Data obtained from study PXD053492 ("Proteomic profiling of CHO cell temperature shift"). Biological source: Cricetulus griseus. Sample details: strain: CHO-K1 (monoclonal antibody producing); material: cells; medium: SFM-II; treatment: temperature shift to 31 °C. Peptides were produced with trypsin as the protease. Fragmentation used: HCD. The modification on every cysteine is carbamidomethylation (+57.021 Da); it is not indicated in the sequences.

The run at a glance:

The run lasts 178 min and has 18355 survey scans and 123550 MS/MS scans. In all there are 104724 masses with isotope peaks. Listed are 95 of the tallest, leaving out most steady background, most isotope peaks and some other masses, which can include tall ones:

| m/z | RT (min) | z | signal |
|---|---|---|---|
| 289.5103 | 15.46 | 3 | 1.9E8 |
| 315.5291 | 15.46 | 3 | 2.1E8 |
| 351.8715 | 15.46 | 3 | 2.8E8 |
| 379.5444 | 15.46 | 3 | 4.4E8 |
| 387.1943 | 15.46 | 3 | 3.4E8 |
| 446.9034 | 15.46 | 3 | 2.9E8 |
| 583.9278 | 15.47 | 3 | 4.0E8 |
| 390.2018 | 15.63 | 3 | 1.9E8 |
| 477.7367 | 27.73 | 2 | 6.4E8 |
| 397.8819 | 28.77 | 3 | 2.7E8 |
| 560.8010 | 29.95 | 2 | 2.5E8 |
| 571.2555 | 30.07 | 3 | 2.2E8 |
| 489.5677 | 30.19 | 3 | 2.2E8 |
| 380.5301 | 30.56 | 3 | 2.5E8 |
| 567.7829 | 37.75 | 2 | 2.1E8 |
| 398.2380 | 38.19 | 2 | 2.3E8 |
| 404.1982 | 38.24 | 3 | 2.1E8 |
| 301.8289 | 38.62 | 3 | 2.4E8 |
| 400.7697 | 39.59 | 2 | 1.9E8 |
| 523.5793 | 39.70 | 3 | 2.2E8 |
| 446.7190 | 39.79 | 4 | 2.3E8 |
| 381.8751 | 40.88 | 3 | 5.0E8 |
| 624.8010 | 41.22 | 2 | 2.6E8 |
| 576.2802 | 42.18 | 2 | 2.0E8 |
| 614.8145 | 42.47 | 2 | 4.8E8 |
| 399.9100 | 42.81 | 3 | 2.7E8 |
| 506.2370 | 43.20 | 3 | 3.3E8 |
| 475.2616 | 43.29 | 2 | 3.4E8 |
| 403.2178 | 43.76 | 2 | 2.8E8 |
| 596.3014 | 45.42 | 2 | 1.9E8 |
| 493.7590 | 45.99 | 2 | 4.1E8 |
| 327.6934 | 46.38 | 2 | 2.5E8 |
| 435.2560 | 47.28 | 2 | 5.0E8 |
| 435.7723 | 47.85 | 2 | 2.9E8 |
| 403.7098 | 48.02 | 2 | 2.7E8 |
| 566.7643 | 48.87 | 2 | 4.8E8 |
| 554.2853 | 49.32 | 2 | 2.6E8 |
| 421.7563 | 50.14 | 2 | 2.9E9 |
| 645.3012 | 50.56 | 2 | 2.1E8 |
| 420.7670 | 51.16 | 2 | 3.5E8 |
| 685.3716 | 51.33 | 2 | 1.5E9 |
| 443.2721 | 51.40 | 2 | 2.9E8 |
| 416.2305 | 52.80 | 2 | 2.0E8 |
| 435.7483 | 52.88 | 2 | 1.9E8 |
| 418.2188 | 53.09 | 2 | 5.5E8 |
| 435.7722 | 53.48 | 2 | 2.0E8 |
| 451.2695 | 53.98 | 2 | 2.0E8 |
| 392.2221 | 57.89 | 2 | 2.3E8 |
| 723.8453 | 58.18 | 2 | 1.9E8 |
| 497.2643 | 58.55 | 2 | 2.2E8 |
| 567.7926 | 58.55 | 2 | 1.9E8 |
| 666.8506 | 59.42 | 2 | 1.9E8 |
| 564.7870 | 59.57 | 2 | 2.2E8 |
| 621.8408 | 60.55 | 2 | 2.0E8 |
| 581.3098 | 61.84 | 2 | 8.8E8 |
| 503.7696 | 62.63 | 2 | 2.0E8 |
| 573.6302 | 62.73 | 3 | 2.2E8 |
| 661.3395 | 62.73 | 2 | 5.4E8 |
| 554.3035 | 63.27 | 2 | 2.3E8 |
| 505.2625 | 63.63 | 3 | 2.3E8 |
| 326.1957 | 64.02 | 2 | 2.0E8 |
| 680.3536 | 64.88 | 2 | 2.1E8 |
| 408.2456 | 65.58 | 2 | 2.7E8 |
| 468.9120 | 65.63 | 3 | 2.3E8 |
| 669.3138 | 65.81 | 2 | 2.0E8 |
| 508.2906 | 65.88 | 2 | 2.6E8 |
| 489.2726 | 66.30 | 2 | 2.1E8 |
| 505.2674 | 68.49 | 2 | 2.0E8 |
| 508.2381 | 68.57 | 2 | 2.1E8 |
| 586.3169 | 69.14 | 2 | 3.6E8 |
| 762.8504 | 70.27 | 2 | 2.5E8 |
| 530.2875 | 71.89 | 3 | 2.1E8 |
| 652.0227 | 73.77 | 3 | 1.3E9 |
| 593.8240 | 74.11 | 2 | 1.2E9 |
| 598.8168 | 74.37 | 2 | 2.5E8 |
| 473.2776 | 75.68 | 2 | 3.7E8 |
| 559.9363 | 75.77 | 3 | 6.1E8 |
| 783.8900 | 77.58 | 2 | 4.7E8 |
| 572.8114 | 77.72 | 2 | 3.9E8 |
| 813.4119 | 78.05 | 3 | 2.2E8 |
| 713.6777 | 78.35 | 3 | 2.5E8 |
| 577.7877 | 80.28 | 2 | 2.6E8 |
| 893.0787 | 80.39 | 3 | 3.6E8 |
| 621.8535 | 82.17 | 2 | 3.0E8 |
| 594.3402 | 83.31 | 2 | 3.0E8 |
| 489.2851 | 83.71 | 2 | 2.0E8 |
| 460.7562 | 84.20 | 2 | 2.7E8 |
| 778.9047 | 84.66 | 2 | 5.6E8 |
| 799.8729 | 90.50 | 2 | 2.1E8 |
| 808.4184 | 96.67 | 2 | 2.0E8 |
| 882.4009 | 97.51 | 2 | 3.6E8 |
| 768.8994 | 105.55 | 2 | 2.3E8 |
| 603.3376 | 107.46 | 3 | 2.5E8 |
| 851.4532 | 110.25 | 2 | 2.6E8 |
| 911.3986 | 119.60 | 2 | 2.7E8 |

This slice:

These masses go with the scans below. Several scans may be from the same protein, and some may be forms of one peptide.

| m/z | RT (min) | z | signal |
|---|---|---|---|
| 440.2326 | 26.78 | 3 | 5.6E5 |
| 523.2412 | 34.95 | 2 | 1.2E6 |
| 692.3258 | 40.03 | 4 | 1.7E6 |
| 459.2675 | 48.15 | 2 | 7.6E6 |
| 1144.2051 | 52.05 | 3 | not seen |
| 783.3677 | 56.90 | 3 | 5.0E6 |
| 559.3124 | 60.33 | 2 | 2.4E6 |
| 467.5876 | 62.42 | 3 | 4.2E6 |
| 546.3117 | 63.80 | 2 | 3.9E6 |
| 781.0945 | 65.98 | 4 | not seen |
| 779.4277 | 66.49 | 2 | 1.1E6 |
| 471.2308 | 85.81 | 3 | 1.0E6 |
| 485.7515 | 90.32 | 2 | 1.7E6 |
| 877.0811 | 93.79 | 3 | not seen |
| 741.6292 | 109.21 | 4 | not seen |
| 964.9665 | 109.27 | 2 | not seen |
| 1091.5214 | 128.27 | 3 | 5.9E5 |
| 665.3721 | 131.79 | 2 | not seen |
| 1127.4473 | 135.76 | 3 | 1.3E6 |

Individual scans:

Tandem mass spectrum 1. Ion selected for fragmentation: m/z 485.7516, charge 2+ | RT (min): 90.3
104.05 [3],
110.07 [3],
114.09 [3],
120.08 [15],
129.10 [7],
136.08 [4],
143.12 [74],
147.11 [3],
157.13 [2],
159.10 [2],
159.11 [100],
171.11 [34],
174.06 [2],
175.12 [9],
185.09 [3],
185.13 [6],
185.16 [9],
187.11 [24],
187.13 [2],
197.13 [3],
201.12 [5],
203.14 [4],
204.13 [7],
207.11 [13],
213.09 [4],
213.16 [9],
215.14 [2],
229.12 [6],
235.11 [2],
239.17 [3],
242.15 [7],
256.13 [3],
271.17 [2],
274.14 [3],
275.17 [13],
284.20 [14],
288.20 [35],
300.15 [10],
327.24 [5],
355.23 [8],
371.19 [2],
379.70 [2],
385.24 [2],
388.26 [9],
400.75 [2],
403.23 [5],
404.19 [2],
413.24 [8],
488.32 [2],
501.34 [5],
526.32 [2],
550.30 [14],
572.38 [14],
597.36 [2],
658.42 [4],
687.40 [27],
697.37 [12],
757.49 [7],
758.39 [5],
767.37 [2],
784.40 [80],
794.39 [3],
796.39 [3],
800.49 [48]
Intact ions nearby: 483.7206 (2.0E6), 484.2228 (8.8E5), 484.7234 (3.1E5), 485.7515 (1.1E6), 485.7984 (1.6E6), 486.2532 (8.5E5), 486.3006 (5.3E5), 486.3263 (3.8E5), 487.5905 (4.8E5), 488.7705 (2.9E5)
Peaks accounted for: y1 +R at 175.12; y2 +L at 288.20; y3 +D at 403.23; y4 +F at 550.30; y5 +F at 697.37; y6 +S at 784.40; b2 +SV at 187.11; b3 +S at 274.14; b7 at 796.39; y2-NH3 at 271.17; y6-NH3 at 767.37; b3-H2O at 256.13; a2 at 159.11; DL-CO internal at 201.12; SF-CO internal at 207.11; DL internal at 229.12; SF internal at 235.11; imm. F at 120.08
Proposed peptide: SVSFFDLR
Est. probability: 0.99
From: Eukaryotic translation initiation factor 3 subunit I (Eif3i, A0A8C2MPX7)

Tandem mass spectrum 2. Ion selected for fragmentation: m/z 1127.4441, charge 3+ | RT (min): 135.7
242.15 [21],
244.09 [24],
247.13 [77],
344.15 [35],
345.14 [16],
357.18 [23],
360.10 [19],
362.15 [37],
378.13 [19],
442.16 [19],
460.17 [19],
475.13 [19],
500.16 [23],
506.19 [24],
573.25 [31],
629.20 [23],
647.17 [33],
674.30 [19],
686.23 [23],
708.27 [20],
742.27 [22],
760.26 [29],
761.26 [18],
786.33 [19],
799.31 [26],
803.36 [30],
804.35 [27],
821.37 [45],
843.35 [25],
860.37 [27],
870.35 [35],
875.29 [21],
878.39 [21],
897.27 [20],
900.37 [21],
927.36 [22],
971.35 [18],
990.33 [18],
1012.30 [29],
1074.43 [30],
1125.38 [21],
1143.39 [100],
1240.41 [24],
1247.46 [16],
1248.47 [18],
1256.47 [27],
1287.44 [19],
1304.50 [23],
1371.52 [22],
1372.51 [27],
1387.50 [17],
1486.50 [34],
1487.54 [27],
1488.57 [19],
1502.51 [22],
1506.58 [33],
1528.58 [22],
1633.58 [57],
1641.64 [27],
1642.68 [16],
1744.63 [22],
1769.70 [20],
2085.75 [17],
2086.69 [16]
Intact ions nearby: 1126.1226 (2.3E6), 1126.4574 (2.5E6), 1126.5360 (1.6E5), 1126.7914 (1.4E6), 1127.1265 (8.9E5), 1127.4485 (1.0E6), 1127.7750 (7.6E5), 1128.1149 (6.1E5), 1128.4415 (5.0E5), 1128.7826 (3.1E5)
Peaks accounted for: y2 +DI at 247.13; y3 +D at 362.15; y8 at 971.35; y10 +GD at 1143.39; y11 +I at 1256.47; y12 +D at 1371.52; y13 +D at 1486.50; y14 +F at 1633.58; b3 +INE at 357.18; b5 +TD at 573.25; b6 +T at 674.30; b7 +F at 821.37; b8 +G at 878.39; b14 at 1506.58; y3-H2O at 344.15; y10-H2O at 1125.38; y15-NH3 at 1744.63; b7-H2O at 803.36; b7-NH3 at 804.35; b8-H2O at 860.37; b14-H2O at 1488.57; IQ internal at 242.15; NE internal at 244.09; NET internal at 345.14; DDE internal at 360.10; FDD internal at 378.13; NETD internal at 460.17; DDDE internal at 475.13; PGDDD internal at 500.16; QFDD internal at 506.19; PGDDDE internal at 629.20
Proposed peptide: INETDTFGPGDDDEIQFDDIGDDDEDIDDI plus a sodium ion in place of a proton (+21.982 Da), site not determined
Est. probability: 0.40
From: non-specific serine/threonine protein kinase (H671_xg19889, A0A061I1H8), if the peptide is right

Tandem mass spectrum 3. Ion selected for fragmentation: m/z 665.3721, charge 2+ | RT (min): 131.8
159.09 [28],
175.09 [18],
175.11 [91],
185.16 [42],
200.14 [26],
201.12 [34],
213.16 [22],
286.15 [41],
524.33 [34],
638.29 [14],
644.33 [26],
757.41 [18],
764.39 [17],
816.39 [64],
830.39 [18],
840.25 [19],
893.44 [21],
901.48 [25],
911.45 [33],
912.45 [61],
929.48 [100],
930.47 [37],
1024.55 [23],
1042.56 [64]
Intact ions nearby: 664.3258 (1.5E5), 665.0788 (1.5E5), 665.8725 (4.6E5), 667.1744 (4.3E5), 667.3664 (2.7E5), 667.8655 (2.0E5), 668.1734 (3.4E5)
Peaks accounted for: y2 +VG at 175.11; b2 +VW at 286.15; b7 at 816.39; b8 +I at 929.48; b9 +I at 1042.56; b8-H2O at 911.45; b8-NH3 at 912.45; b9-H2O at 1024.55; a8 at 901.48; LV-CO internal at 185.16; LV internal at 213.16; imm. W at 159.09
Proposed peptide: VWINTSDIILVG
Est. probability: 0.90
From: non-specific serine/threonine protein kinase (H671_xg19889, A0A061I1H8)

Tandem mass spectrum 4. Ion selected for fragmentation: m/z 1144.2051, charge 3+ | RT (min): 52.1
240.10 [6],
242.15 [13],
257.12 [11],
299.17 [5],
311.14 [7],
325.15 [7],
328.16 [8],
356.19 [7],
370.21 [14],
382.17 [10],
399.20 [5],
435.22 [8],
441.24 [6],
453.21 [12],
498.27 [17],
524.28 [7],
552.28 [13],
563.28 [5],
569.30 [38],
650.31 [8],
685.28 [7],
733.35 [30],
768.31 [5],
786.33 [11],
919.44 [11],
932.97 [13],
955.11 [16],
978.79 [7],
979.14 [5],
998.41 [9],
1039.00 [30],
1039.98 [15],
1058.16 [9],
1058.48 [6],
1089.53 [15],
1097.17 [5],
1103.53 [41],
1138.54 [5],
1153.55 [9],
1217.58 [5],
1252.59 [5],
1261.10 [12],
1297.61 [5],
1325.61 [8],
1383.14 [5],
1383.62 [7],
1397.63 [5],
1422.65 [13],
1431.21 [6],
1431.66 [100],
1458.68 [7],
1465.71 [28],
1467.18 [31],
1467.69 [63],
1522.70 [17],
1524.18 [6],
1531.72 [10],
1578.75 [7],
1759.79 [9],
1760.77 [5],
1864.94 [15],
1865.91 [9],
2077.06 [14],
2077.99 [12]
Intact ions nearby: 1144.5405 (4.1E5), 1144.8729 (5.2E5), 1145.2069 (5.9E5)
Peaks accounted for: y5 at 435.22; y6 +Q at 563.28; y7 +S at 650.31; y10 +PTA at 919.44; y12 +PS at 1103.53; y12++ at 552.28; y14 +GH at 1297.61; y16 +PA at 1465.71; y16++ at 733.35; y20 at 1864.94; y20++ at 932.97; y22++ +PD at 1039.00; y23++ +T at 1089.53; y24++ +Q at 1153.55; y25++ +Q at 1217.58; y26++ +S at 1261.10; y27++ +E at 1325.61; y28++ +D at 1383.14; y29++ +P at 1431.66; y30++ +A at 1467.18; b3 +AAV at 242.15; b4 +Q at 370.21; b5 +Q at 498.27; b6 +A at 569.30; y26-NH3++ at 1252.59; y29-H2O++ at 1422.65; y30-NH3++ at 1458.68; y31-NH3++ at 1522.70; precursor-NH3+++ at 1138.54; QQ internal at 257.12; AVQ internal at 299.17; QQA internal at 328.16; VQQ internal at 356.19; PDESQQ internal at 685.28; y30++ isotope at 1467.69
Proposed peptide: AAVQQAPDESQQTPDGTQLPAGHPSPTASQGSGSK
Est. probability: 0.99
From: 5-aminolevulinate synthase (Alas1, A0A8C2LBK4)

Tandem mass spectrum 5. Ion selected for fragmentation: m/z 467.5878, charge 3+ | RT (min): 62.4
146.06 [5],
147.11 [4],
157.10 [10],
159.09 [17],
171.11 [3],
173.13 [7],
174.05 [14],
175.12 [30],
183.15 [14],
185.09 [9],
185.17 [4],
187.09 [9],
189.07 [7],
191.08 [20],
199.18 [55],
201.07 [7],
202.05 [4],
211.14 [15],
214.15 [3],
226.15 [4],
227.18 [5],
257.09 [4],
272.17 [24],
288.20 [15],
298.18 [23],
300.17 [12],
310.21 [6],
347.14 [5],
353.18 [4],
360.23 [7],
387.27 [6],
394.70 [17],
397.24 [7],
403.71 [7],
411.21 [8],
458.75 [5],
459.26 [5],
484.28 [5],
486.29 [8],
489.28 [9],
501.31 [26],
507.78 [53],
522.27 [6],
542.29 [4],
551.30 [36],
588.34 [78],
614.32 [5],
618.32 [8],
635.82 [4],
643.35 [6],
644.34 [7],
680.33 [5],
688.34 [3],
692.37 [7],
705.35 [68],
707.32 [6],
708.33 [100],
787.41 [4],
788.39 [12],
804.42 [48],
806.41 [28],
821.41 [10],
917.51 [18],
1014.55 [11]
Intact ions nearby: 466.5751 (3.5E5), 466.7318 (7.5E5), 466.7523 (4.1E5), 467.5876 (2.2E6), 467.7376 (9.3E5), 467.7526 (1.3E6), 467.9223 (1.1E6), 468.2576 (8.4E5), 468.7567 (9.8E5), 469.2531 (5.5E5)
Peaks accounted for: y1 +R at 175.12; y3 +GK at 360.23; y4 +E at 489.28; y5 +E at 618.32; y6 +S at 705.35; y6++ at 353.18; y7 +V at 804.42; y8 +L at 917.51; y8++ at 459.26; y9 +P at 1014.55; y9++ at 507.78; y10++ +S at 551.30; y11++ +W at 644.34; b2 +IW at 300.17; y10-H2O++ at 542.29; y11-NH3++ at 635.82; a2 at 272.17; SPL internal at 298.18; PLV internal at 310.21; SPLV internal at 397.24; imm. W at 159.09
Proposed peptide: IWSPLVSEEGKR
Est. probability: 0.99
From: PDZ and LIM domain 1 (elfin) (Pdlim1, G3HXY1)

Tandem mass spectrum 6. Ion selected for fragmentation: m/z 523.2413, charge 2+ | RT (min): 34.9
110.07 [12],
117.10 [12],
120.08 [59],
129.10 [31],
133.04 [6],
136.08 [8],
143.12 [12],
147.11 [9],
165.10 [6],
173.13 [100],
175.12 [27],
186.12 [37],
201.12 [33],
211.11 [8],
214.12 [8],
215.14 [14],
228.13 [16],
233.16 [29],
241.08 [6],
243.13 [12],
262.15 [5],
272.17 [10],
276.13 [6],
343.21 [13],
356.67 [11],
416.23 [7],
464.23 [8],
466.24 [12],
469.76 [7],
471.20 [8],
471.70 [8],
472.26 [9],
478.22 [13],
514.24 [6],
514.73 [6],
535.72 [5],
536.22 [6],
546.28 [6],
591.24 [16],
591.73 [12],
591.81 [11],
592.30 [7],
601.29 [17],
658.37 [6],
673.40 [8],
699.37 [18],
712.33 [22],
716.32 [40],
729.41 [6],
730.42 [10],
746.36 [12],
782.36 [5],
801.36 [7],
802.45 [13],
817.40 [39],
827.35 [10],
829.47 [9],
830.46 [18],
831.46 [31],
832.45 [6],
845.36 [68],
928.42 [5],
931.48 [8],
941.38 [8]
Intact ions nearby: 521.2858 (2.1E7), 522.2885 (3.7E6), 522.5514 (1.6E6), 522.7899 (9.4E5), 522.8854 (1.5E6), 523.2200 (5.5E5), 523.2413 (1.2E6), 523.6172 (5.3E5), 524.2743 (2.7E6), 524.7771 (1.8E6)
Peaks accounted for: y1 +R at 175.12; y2 +P at 272.17; y3 +A at 343.21; y5 +EE at 601.29; y6 +D at 716.32; y7 +E at 845.36; b2 +SL at 201.12; y7-H2O at 827.35; a2 at 173.13; precursor-H2O++ at 514.24; precursor-NH3++ at 514.73
Proposed peptide: SLEDEEAPR
Est. probability: 0.99
From: Pseudouridylate synthase 1 homolog (Pus1, A0A8C2MLU4)

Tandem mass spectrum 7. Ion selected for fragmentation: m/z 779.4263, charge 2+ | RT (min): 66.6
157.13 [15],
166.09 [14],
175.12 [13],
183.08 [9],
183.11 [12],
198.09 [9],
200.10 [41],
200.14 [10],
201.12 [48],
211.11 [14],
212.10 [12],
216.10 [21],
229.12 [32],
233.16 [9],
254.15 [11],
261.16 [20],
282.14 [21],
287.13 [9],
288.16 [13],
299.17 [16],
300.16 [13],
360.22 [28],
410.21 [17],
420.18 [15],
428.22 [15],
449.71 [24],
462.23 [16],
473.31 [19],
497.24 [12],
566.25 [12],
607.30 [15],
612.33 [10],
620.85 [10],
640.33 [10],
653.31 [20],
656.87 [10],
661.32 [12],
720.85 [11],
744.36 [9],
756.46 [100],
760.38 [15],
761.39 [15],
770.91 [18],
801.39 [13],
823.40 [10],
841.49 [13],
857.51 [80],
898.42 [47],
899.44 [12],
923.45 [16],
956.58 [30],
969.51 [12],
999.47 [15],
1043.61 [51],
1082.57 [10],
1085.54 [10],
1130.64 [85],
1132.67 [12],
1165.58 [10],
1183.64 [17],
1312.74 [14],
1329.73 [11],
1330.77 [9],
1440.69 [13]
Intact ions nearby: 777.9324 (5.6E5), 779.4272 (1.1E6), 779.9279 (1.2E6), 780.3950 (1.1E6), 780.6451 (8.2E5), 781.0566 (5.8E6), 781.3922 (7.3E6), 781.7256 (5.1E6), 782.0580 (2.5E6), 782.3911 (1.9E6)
Peaks accounted for: y3 +NVK at 360.22; y4 +I at 473.31; y7 +PSV at 756.46; y8 +T at 857.51; y9 +V at 956.58; y10 +S at 1043.61; y11 +S at 1130.64; y13 +AQ at 1329.73; b2 +EV at 229.12; b3 +A at 300.16; b4 +Q at 428.22; b9 at 899.44; b11 +SV at 1085.54; y12-H2O++ at 620.85; y13-NH3++ at 656.87; b2-H2O at 211.11; b3-H2O at 282.14; b4-H2O at 410.21; b5-H2O at 497.24; a2 at 201.12; precursor-NH3++ at 770.91; QS-H2O internal at 198.09; AQ internal at 200.10; QS internal at 216.10; AQS internal at 287.13; SVT internal at 288.16; VAQ internal at 299.17
Proposed peptide: EVAQSSVTPSVINVK
Est. probability: 0.99
From: 5-aminolevulinate synthase (Alas1, A0A8C2LBK4)

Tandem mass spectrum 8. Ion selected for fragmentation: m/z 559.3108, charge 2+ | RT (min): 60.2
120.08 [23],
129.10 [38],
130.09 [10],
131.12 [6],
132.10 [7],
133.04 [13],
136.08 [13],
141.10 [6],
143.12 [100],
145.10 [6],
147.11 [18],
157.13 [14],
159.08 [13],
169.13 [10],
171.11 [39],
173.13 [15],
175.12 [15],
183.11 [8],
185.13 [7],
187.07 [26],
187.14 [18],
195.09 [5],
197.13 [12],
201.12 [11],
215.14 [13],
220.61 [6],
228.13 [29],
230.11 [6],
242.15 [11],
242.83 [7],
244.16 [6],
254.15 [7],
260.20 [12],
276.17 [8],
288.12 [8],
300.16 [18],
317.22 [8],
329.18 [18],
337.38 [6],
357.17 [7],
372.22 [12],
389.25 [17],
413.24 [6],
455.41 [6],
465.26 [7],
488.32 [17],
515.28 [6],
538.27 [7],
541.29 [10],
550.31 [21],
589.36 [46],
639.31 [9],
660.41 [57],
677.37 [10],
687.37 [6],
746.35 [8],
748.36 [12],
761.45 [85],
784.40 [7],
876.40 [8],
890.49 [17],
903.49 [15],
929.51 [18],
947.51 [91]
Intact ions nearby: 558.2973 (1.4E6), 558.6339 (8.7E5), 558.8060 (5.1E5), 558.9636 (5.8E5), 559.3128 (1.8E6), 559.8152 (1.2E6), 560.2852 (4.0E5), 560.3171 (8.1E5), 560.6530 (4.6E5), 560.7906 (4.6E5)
Peaks accounted for: y1 +R at 175.12; y2 +T at 276.17; y3 +L at 389.25; y4 +V at 488.32; y5 +T at 589.36; y6 +A at 660.41; y7 +T at 761.45; y8 +E at 890.49; y9 +G at 947.51; b2 +GL at 171.11; b3 +G at 228.13; b4 +E at 357.17; y3-NH3 at 372.22; y9-H2O at 929.51; y9-H2O++ at 465.26; a2 at 143.12; a4 at 329.18; precursor-H2O++ at 550.31; GE-CO internal at 159.08; TV-CO internal at 173.13; TV-H2O internal at 183.11; GE internal at 187.07; LT-CO internal at 187.14; LT-H2O internal at 197.13; TV internal at 201.12; LT internal at 215.14; GET internal at 288.12; LGE internal at 300.16
Proposed peptide: GLGETATVLTR
Est. probability: 0.99
From: DDB1- and CUL4-associated factor 1 (I79_006606, G3H8A6)

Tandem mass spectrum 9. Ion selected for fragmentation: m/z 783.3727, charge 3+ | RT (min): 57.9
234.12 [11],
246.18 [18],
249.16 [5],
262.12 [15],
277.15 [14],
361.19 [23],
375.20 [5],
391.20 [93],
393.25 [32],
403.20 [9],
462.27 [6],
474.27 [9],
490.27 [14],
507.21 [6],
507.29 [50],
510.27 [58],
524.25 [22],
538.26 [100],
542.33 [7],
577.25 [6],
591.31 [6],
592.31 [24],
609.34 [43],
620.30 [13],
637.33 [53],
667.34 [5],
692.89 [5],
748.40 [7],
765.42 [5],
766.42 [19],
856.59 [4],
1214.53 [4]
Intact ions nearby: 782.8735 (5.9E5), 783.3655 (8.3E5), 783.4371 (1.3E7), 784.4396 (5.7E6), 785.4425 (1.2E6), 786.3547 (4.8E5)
Peaks accounted for: no ion series assigned
Proposed peptide: no confident match

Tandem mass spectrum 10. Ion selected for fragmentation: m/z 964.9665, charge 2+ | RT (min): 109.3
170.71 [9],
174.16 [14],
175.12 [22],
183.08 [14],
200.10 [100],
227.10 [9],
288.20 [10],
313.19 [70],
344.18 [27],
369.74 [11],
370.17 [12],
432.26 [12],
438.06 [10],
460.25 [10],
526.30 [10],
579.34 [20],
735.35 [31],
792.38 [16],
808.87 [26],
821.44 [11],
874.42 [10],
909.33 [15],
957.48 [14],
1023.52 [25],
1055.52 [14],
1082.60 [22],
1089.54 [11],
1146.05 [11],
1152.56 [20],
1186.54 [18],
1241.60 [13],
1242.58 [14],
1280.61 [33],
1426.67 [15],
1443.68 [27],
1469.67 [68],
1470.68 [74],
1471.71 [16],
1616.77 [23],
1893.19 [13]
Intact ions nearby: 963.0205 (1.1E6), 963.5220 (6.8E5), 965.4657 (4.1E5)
Peaks accounted for: y9 at 1055.52; y11 +AD at 1241.60; y13 +PM at 1469.67; y13++ at 735.35; y14 +F at 1616.77; y14++ at 808.87; b2 +AQ at 200.10; b3 +I at 313.19; b4 +F at 460.25; b8 at 874.42; y10-H2O at 1152.56; b2-NH3 at 183.08; a4 at 432.26; y13 isotope at 1470.68
Proposed peptide: AQIFPMADDYTDSLITK
Est. probability: 0.90
From: 5-aminolevulinate synthase (Alas1, A0A8C2LBK4)

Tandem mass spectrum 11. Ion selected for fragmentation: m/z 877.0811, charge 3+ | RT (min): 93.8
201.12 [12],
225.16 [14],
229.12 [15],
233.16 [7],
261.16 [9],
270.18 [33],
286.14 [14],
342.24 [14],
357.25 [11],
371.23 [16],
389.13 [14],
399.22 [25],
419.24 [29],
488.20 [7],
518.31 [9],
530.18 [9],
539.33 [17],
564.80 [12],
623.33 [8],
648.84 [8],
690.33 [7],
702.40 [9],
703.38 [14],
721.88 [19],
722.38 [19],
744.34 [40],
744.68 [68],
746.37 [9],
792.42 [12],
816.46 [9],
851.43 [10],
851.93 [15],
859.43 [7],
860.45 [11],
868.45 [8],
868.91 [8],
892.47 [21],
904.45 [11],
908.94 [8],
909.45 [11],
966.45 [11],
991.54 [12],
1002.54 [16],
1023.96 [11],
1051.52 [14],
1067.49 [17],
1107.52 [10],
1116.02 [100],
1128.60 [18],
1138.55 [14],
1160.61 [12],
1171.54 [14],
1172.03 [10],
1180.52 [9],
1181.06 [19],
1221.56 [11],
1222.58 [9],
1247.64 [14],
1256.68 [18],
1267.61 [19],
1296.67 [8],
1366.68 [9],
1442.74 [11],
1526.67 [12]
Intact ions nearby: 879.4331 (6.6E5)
Peaks accounted for: y3 +PFR at 419.24; y4 +V at 518.31; y7 +CTI at 892.47; y8 +V at 991.54; y9 +H at 1128.60; y9++ at 564.80; y10 +Q at 1256.68; y12 +SV at 1442.74; y12++ at 721.88; y14++ +CV at 851.43; y15++ +D at 908.94; y16++ +D at 966.45; y17++ +D at 1023.96; y18++ +S at 1067.49; y19++ +P at 1116.02; y20++ +E at 1180.52; b3 +LGV at 270.18; b4 +E at 399.22; y19-NH3++ at 1107.52; y20-H2O++ at 1171.54; y20-NH3++ at 1172.03; y21-NH3++ at 1221.56; a4 at 371.23; VE-CO internal at 201.12; VE internal at 229.12; GVE internal at 286.14; y12++ isotope at 722.38; y14++ isotope at 851.93; y15++ isotope at 909.45
Proposed peptide: LGVEPSDDDCVSVQHVCTIVPFR
Est. probability: 0.99
From: hexokinase (I79_006054, G3H6T5)

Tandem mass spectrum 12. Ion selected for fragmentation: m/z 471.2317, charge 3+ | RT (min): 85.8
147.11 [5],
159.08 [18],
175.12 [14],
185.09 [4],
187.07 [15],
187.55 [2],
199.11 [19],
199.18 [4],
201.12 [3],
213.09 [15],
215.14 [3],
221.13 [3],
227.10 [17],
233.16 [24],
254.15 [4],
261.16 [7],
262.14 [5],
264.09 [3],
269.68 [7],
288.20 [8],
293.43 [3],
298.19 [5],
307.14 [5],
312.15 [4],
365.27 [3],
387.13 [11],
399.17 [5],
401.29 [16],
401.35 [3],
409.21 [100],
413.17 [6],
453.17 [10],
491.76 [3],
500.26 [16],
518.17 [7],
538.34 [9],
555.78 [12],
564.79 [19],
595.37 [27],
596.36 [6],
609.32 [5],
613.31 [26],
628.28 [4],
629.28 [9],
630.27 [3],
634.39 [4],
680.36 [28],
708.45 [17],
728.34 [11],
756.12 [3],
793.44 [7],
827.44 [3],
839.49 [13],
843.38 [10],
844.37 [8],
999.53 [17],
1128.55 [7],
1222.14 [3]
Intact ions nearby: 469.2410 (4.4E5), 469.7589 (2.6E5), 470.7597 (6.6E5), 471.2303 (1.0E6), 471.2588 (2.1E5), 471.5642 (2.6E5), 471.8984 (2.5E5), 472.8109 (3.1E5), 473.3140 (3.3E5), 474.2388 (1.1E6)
Peaks accounted for: y1 +R at 175.12; y2 +L at 288.20; y3 +L at 401.29; y4 +H at 538.34; y4++ at 269.68; y5 +G at 595.37; y5++ at 298.19; y6 +L at 708.45; y7 +M at 839.49; y8 +C at 999.53; y8++ at 500.26; y9 +E at 1128.55; y9++ at 564.79; y10++ +P at 613.31; y10+++ at 409.21; b2 +AD at 187.07; b4 +PE at 413.17; y4-NH3++ at 261.16; y8-NH3++ at 491.76; y9-H2O++ at 555.78; a2 at 159.08; DP-CO internal at 185.09; PE-CO internal at 199.11; DP internal at 213.09; PE internal at 227.10; PEC internal at 387.13; PECM internal at 518.17
Proposed peptide: ADPECMLGHLLR
Est. probability: 0.99
From: DDB1- and CUL4-associated factor 1 (I79_006606, G3H8A6)

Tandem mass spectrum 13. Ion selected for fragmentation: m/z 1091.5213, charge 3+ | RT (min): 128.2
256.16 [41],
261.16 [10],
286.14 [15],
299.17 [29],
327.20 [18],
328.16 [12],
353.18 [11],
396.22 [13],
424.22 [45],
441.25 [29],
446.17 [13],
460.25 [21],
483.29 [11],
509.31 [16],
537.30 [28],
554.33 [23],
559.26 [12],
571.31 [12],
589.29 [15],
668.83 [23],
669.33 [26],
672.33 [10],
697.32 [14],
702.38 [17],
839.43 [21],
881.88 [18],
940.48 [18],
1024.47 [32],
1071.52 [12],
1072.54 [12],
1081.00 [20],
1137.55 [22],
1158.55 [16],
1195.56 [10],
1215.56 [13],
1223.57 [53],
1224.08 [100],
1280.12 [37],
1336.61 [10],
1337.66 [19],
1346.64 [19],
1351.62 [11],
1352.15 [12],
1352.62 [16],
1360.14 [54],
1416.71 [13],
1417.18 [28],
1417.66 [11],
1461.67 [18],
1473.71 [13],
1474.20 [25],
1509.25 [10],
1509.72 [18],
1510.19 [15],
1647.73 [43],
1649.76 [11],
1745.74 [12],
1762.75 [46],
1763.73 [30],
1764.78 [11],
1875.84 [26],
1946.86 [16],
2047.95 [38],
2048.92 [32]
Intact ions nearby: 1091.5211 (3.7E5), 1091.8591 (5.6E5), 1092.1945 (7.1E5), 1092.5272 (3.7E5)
Peaks accounted for: y2 +NK at 261.16; y4 +AQ at 460.25; y5 +E at 589.29; y6 +L at 702.38; y7 +H at 839.43; y8 +T at 940.48; y9 +M at 1071.52; y10 +S at 1158.55; y12 +TS at 1346.64; y13 +D at 1461.67; y15 +GE at 1647.73; y16 +D at 1762.75; y16++ at 881.88; y17 +I at 1875.84; y18 +A at 1946.86; y19 +T at 2047.95; y19++ at 1024.47; y20++ +I at 1081.00; y21++ +L at 1137.55; y23++ +GD at 1223.57; y24++ +I at 1280.12; y25++ +C at 1360.14; y27++ +NL at 1473.71; b3 +AAI at 256.16; b4 +A at 327.20; b5 +N at 441.25; b6 +L at 554.33; y16-NH3 at 1745.74; y25-NH3++ at 1351.62; b5-NH3 at 424.22; b6-NH3 at 537.30; b7-NH3 at 697.32; IGD internal at 286.14; IAN internal at 299.17; CIGD internal at 446.17; y23++ isotope at 1224.08; y27++ isotope at 1474.20
Proposed peptide: AAIANLCIGDLITAIDGEDTSSMTHLEAQNK
Est. probability: 0.99
From: PDZ and LIM domain 1 (elfin) (Pdlim1, G3HXY1)

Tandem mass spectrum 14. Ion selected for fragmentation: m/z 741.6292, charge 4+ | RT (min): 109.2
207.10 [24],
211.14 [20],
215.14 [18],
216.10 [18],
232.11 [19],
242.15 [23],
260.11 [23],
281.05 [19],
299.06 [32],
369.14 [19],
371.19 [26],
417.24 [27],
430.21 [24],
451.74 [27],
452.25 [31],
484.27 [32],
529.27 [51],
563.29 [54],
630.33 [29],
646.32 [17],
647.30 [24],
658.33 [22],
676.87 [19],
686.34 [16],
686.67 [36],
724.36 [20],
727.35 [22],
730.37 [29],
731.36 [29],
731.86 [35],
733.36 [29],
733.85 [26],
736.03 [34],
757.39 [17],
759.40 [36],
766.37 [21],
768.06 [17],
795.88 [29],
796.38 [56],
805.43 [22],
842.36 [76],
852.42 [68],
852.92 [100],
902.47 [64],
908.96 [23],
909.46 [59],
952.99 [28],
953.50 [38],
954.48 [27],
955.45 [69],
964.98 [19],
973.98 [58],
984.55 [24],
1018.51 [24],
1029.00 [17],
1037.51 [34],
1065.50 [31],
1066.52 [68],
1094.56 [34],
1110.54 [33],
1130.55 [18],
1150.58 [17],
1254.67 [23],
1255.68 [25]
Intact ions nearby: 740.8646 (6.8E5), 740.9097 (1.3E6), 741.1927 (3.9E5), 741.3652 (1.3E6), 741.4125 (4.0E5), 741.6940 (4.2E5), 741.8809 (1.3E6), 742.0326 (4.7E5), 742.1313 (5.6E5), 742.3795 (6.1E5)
Peaks accounted for: y5 at 563.29; y7 +NK at 805.43; y8 +P at 902.47; y8++ at 451.74; y12++ at 630.33; y14++ +SD at 731.36; y15++ +E at 795.88; y16++ +L at 852.42; y17++ +I at 908.96; y19++ +QE at 1037.51; y21++ +LL at 1150.58; b2 +QS at 216.10; y19-NH3++ at 1029.00; b6-H2O at 646.32; b6-NH3 at 647.30; b7-H2O at 759.40; b10-NH3 at 1130.55; b18-H2O++ at 964.98; LQE internal at 371.19; y14++ isotope at 731.86; y16++ isotope at 852.92
Proposed peptide: QSTSFLLLQEILESDGKGDPNKPSGFR
Est. probability: 0.90
From: PDZ and LIM domain 1 (elfin) (Pdlim1, G3HXY1)

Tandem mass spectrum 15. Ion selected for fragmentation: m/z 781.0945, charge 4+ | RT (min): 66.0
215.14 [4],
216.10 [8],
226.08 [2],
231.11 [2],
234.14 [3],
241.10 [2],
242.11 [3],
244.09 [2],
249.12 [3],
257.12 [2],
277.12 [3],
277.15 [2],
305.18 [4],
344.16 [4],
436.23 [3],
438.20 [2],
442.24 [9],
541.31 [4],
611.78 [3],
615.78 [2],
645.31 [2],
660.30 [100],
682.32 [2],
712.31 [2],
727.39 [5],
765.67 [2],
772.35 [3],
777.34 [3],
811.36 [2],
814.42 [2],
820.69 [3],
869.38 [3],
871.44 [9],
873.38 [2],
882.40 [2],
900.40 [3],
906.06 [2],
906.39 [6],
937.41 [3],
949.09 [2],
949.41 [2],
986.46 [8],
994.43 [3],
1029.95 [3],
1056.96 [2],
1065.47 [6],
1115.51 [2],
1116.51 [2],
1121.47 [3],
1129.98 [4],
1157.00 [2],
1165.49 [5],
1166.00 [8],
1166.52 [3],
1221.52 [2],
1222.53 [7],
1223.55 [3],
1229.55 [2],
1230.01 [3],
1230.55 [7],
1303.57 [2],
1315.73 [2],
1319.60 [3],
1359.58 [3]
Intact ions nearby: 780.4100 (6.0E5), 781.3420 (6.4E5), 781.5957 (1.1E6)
Peaks accounted for: y2 +SK at 234.14; y3 +A at 305.18; y4 +H at 442.24; y5 +V at 541.31; y6 +W at 727.39; y7 +S at 814.42; y8 +G at 871.44; y8++ at 436.23; y9 +D at 986.46; y10 +E at 1115.51; y11 +N at 1229.55; y18++ at 994.43; y19++ +A at 1029.95; y20++ +A at 1065.47; y21++ +E at 1129.98; y22++ +A at 1165.49; y22+++ at 777.34; y23++ +E at 1230.01; y24++ +F at 1303.57; y24+++ at 869.38; b15++ at 811.36; b17++ +AA at 882.40; y20-NH3++ at 1056.96; y21-NH3++ at 1121.47; y22-NH3++ at 1157.00; y23-NH3++ at 1221.52; b3-H2O at 242.11; b6-H2O at 645.31; b11-H2O at 1116.51; b17-H2O++ at 873.38; SQQ internal at 344.16; y22++ isotope at 1166.00
Proposed peptide: ATSQQFEAEAADEKDAAENEDGSWVHASK
Est. probability: 0.99
From: Tetratricopeptide repeat domain 33 (Ttc33, G3HHG9)

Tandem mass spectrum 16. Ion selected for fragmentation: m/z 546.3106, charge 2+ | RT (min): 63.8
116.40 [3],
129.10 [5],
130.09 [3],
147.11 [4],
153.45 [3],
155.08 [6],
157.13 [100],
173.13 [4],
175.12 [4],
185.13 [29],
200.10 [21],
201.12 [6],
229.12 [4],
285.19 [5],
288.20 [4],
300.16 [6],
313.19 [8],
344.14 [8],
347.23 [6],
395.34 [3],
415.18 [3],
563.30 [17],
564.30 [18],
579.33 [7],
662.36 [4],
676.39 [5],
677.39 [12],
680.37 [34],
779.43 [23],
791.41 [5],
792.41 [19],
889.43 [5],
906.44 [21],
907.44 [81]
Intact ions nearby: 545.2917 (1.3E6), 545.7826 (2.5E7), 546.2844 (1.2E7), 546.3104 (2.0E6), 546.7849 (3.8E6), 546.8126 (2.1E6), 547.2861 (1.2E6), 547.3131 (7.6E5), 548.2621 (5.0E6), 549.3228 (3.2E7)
Peaks accounted for: y1 +R at 175.12; y5 at 579.33; y6 +T at 680.37; y7 +V at 779.43; b3 +GAA at 200.10; b4 +L at 313.19; y6-H2O at 662.36; a4 at 285.19
Proposed peptide: GAALVTAVAYR
Est. probability: 0.99
From: hexokinase (I79_006054, G3H6T5)
Likely also present: ALDDISESIK [z=2] - y1 at 147.11; b2 at 185.13; b3 at 300.16; y3 at 347.23; b4 at 415.18; y5 at 563.30; y6 at 676.39; y7 at 791.41; y8 at 906.44

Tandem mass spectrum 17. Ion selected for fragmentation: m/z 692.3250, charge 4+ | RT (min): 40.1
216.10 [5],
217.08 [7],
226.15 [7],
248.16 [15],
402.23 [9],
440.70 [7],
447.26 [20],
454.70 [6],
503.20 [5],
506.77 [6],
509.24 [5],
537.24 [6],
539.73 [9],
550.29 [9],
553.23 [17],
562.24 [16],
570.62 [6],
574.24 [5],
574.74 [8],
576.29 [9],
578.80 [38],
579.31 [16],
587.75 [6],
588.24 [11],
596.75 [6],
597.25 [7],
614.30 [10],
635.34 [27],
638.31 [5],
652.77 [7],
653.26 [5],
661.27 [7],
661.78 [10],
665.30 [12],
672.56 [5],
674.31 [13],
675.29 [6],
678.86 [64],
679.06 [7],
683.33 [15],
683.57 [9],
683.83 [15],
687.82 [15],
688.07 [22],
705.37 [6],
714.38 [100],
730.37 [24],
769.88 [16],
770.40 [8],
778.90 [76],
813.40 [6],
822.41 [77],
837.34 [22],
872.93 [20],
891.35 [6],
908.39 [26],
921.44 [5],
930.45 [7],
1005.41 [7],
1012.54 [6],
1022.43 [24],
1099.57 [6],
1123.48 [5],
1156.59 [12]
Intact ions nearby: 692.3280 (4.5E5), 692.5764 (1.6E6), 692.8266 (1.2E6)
Peaks accounted for: y2 +TK at 248.16; y4 +AQ at 447.26; y7 +PAD at 730.37; y10 +GPK at 1012.54; y10++ at 506.77; y11 +S at 1099.57; y11++ at 550.29; y12 +G at 1156.59; y12++ at 578.80; y13++ +L at 635.34; y14++ +S at 678.86; y15++ +A at 714.38; y16++ +E at 778.90; y17++ +S at 822.41; y18++ +T at 872.93; b5 at 537.24; b6 +Q at 665.30; b8 +GD at 837.34; b9 +A at 908.39; b9++ at 454.70; b10 +N at 1022.43; b11 +T at 1123.48; b11++ at 562.24; y15-H2O++ at 705.37; y16-H2O++ at 769.88; y17-H2O++ at 813.40; y19-NH3++ at 921.44; b9-NH3 at 891.35; b10-NH3 at 1005.41; b10-NH3++ at 503.20; b11-H2O++ at 553.23; b12-H2O++ at 596.75; b12-NH3++ at 597.25; b13-H2O++ at 661.27; precursor-H2O++++ at 687.82; precursor-NH3++++ at 688.07; NT internal at 216.10; SE internal at 217.08; PK internal at 226.15; b13-H2O++ isotope at 661.78
Proposed peptide: GDLNHQGDANTSEASLGSGPKPADAQTK
Est. probability: 0.99
From: Tether containing UBX domain for GLUT4-like isoform 1 (H671_7g18355, A0A061I0J4)

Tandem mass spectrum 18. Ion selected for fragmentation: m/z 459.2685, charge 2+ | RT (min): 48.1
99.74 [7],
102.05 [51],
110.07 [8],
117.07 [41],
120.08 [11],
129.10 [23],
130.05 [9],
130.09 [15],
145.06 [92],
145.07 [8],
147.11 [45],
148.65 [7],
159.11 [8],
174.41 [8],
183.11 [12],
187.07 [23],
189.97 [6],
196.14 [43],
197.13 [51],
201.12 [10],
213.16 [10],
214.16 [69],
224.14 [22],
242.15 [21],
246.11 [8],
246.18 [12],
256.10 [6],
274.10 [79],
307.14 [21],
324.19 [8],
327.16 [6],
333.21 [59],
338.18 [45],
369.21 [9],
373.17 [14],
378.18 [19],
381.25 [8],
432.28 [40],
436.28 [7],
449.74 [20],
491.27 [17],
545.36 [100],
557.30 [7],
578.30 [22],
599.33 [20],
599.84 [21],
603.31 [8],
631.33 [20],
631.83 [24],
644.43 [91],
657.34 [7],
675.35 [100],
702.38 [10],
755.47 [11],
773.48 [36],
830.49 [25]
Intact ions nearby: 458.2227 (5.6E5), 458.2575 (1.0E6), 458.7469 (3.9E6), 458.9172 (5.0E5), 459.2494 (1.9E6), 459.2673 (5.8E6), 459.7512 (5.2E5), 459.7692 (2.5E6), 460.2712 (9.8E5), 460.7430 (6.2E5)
Peaks accounted for: y1 +K at 147.11; y2 +V at 246.18; y3 +S at 333.21; y4 +V at 432.28; y5 +L at 545.36; y6 +V at 644.43; y7 +E at 773.48; y8 +G at 830.49; b2 +SG at 145.06; b3 +E at 274.10; b4 +V at 373.17; y1-H2O at 129.10; y1-NH3 at 130.09; y7-H2O at 755.47; b3-H2O at 256.10; a2 at 117.07; a3 at 246.11; GE internal at 187.07; VL internal at 213.16; imm. E at 102.05
Proposed peptide: SGEVLVSVK
Est. probability: 0.99
From: Eukaryotic translation initiation factor 3 subunit I (Eif3i, A0A8C2MPX7)

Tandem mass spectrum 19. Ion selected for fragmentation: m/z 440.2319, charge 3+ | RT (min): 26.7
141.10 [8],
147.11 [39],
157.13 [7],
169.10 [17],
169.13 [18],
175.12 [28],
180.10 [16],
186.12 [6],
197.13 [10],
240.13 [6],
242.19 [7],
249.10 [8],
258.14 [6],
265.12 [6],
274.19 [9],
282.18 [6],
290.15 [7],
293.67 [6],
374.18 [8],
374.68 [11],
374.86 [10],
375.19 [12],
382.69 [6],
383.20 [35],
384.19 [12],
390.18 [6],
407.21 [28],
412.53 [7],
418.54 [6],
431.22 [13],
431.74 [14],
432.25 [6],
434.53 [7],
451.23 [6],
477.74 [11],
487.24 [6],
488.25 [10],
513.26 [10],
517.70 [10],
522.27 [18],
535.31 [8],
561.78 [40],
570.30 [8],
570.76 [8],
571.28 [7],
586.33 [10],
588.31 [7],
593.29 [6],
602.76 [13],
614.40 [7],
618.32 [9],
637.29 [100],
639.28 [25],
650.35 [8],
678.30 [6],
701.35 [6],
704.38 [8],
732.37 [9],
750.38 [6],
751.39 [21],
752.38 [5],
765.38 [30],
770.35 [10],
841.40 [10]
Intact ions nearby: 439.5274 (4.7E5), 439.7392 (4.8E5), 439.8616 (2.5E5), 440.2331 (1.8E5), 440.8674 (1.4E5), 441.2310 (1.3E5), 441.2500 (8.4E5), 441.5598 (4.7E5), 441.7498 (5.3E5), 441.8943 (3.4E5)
Peaks accounted for: y1 +R at 175.12; y2 +D at 290.15; y6 at 770.35; y7 +A at 841.40; y8++ +L at 477.74; y9++ +A at 513.26; y10++ +P at 561.78; y10+++ at 374.86; y11+++ +P at 407.21; b2 +VP at 197.13; y4-NH3++ at 265.12; a2 at 169.13
Proposed peptide: VPPALASHQQDR
Est. probability: 0.99
From: Pseudouridylate synthase 1 homolog (Pus1, A0A8C2MLU4)

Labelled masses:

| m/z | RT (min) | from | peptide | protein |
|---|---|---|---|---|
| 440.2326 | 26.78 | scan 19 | VPPALASHQQDR | Pus1 |
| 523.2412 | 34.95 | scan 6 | SLEDEEAPR | Pus1 |
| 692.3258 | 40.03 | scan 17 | GDLNHQGDANTSEASLGSGPKPADAQTK | Tether containing UBX domain for GLUT4-like isoform 1 (A0A061I0J4) |
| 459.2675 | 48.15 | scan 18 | SGEVLVSVK | Eif3i |
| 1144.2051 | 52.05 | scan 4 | AAVQQAPDESQQTPDGTQLPAGHPSPTASQGSGSK | Alas1 |
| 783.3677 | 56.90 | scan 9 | unknown | - |
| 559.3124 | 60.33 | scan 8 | GLGETATVLTR | DDB1- and CUL4-associated factor 1 (G3H8A6) |
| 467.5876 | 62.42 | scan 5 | IWSPLVSEEGKR | Pdlim1 |
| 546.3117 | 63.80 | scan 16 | GAALVTAVAYR | hexokinase (G3H6T5) |
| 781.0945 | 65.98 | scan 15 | ATSQQFEAEAADEKDAAENEDGSWVHASK | Ttc33 |
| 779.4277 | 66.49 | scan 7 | EVAQSSVTPSVINVK | Alas1 |
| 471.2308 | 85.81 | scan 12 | ADPECMLGHLLR | DDB1- and CUL4-associated factor 1 (G3H8A6) |
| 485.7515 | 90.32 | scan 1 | SVSFFDLR | Eif3i |
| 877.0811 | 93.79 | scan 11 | LGVEPSDDDCVSVQHVCTIVPFR | hexokinase (G3H6T5) |
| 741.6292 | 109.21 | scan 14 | QSTSFLLLQEILESDGKGDPNKPSGFR | Pdlim1 |
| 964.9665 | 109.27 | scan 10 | AQIFPMADDYTDSLITK | Alas1 |
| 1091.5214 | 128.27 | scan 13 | AAIANLCIGDLITAIDGEDTSSMTHLEAQNK | Pdlim1 |
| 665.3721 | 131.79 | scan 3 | VWINTSDIILVG | non-specific serine/threonine protein kinase (A0A061I1H8) |
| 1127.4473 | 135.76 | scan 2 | INETDTFGPGDDDEIQFDDIGDDDEDIDDI, carrying a sodium ion in place of a proton (+21.982 Da) at an undetermined site (only a guess) | non-specific serine/threonine protein kinase (A0A061I1H8), if the peptide is right |

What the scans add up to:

- Scans 1 and 18: 2 peptides of Eukaryotic translation initiation factor 3 subunit I (Eif3i, A0A8C2MPX7). These scans cover residues 130-137 and 186-194 of its 334 residues.
- Scans 4, 7 and 10: 3 peptides of 5-aminolevulinate synthase (Alas1, A0A8C2LBK4). These scans cover residues 73-107, 143-157 and 226-242 of its 640 residues.
- Scans 5, 13 and 14: 3 peptides of PDZ and LIM domain 1 (elfin) (Pdlim1, G3HXY1). These scans cover residues 39-69, 88-99 and 212-238 of its 329 residues.
- Scans 6 and 19: 2 peptides of Pseudouridylate synthase 1 homolog (Pus1, A0A8C2MLU4). These scans cover residues 36-47 and 67-75 of its 436 residues.
- Scans 8 and 12: 2 peptides of DDB1- and CUL4-associated factor 1 (I79_006606, G3H8A6). These scans cover residues 65-76 and 860-870 of its 1529 residues.
- Scans 11 and 16: 2 peptides of hexokinase (I79_006054, G3H6T5). These scans cover residues 359-381 and 452-462 of its 917 residues.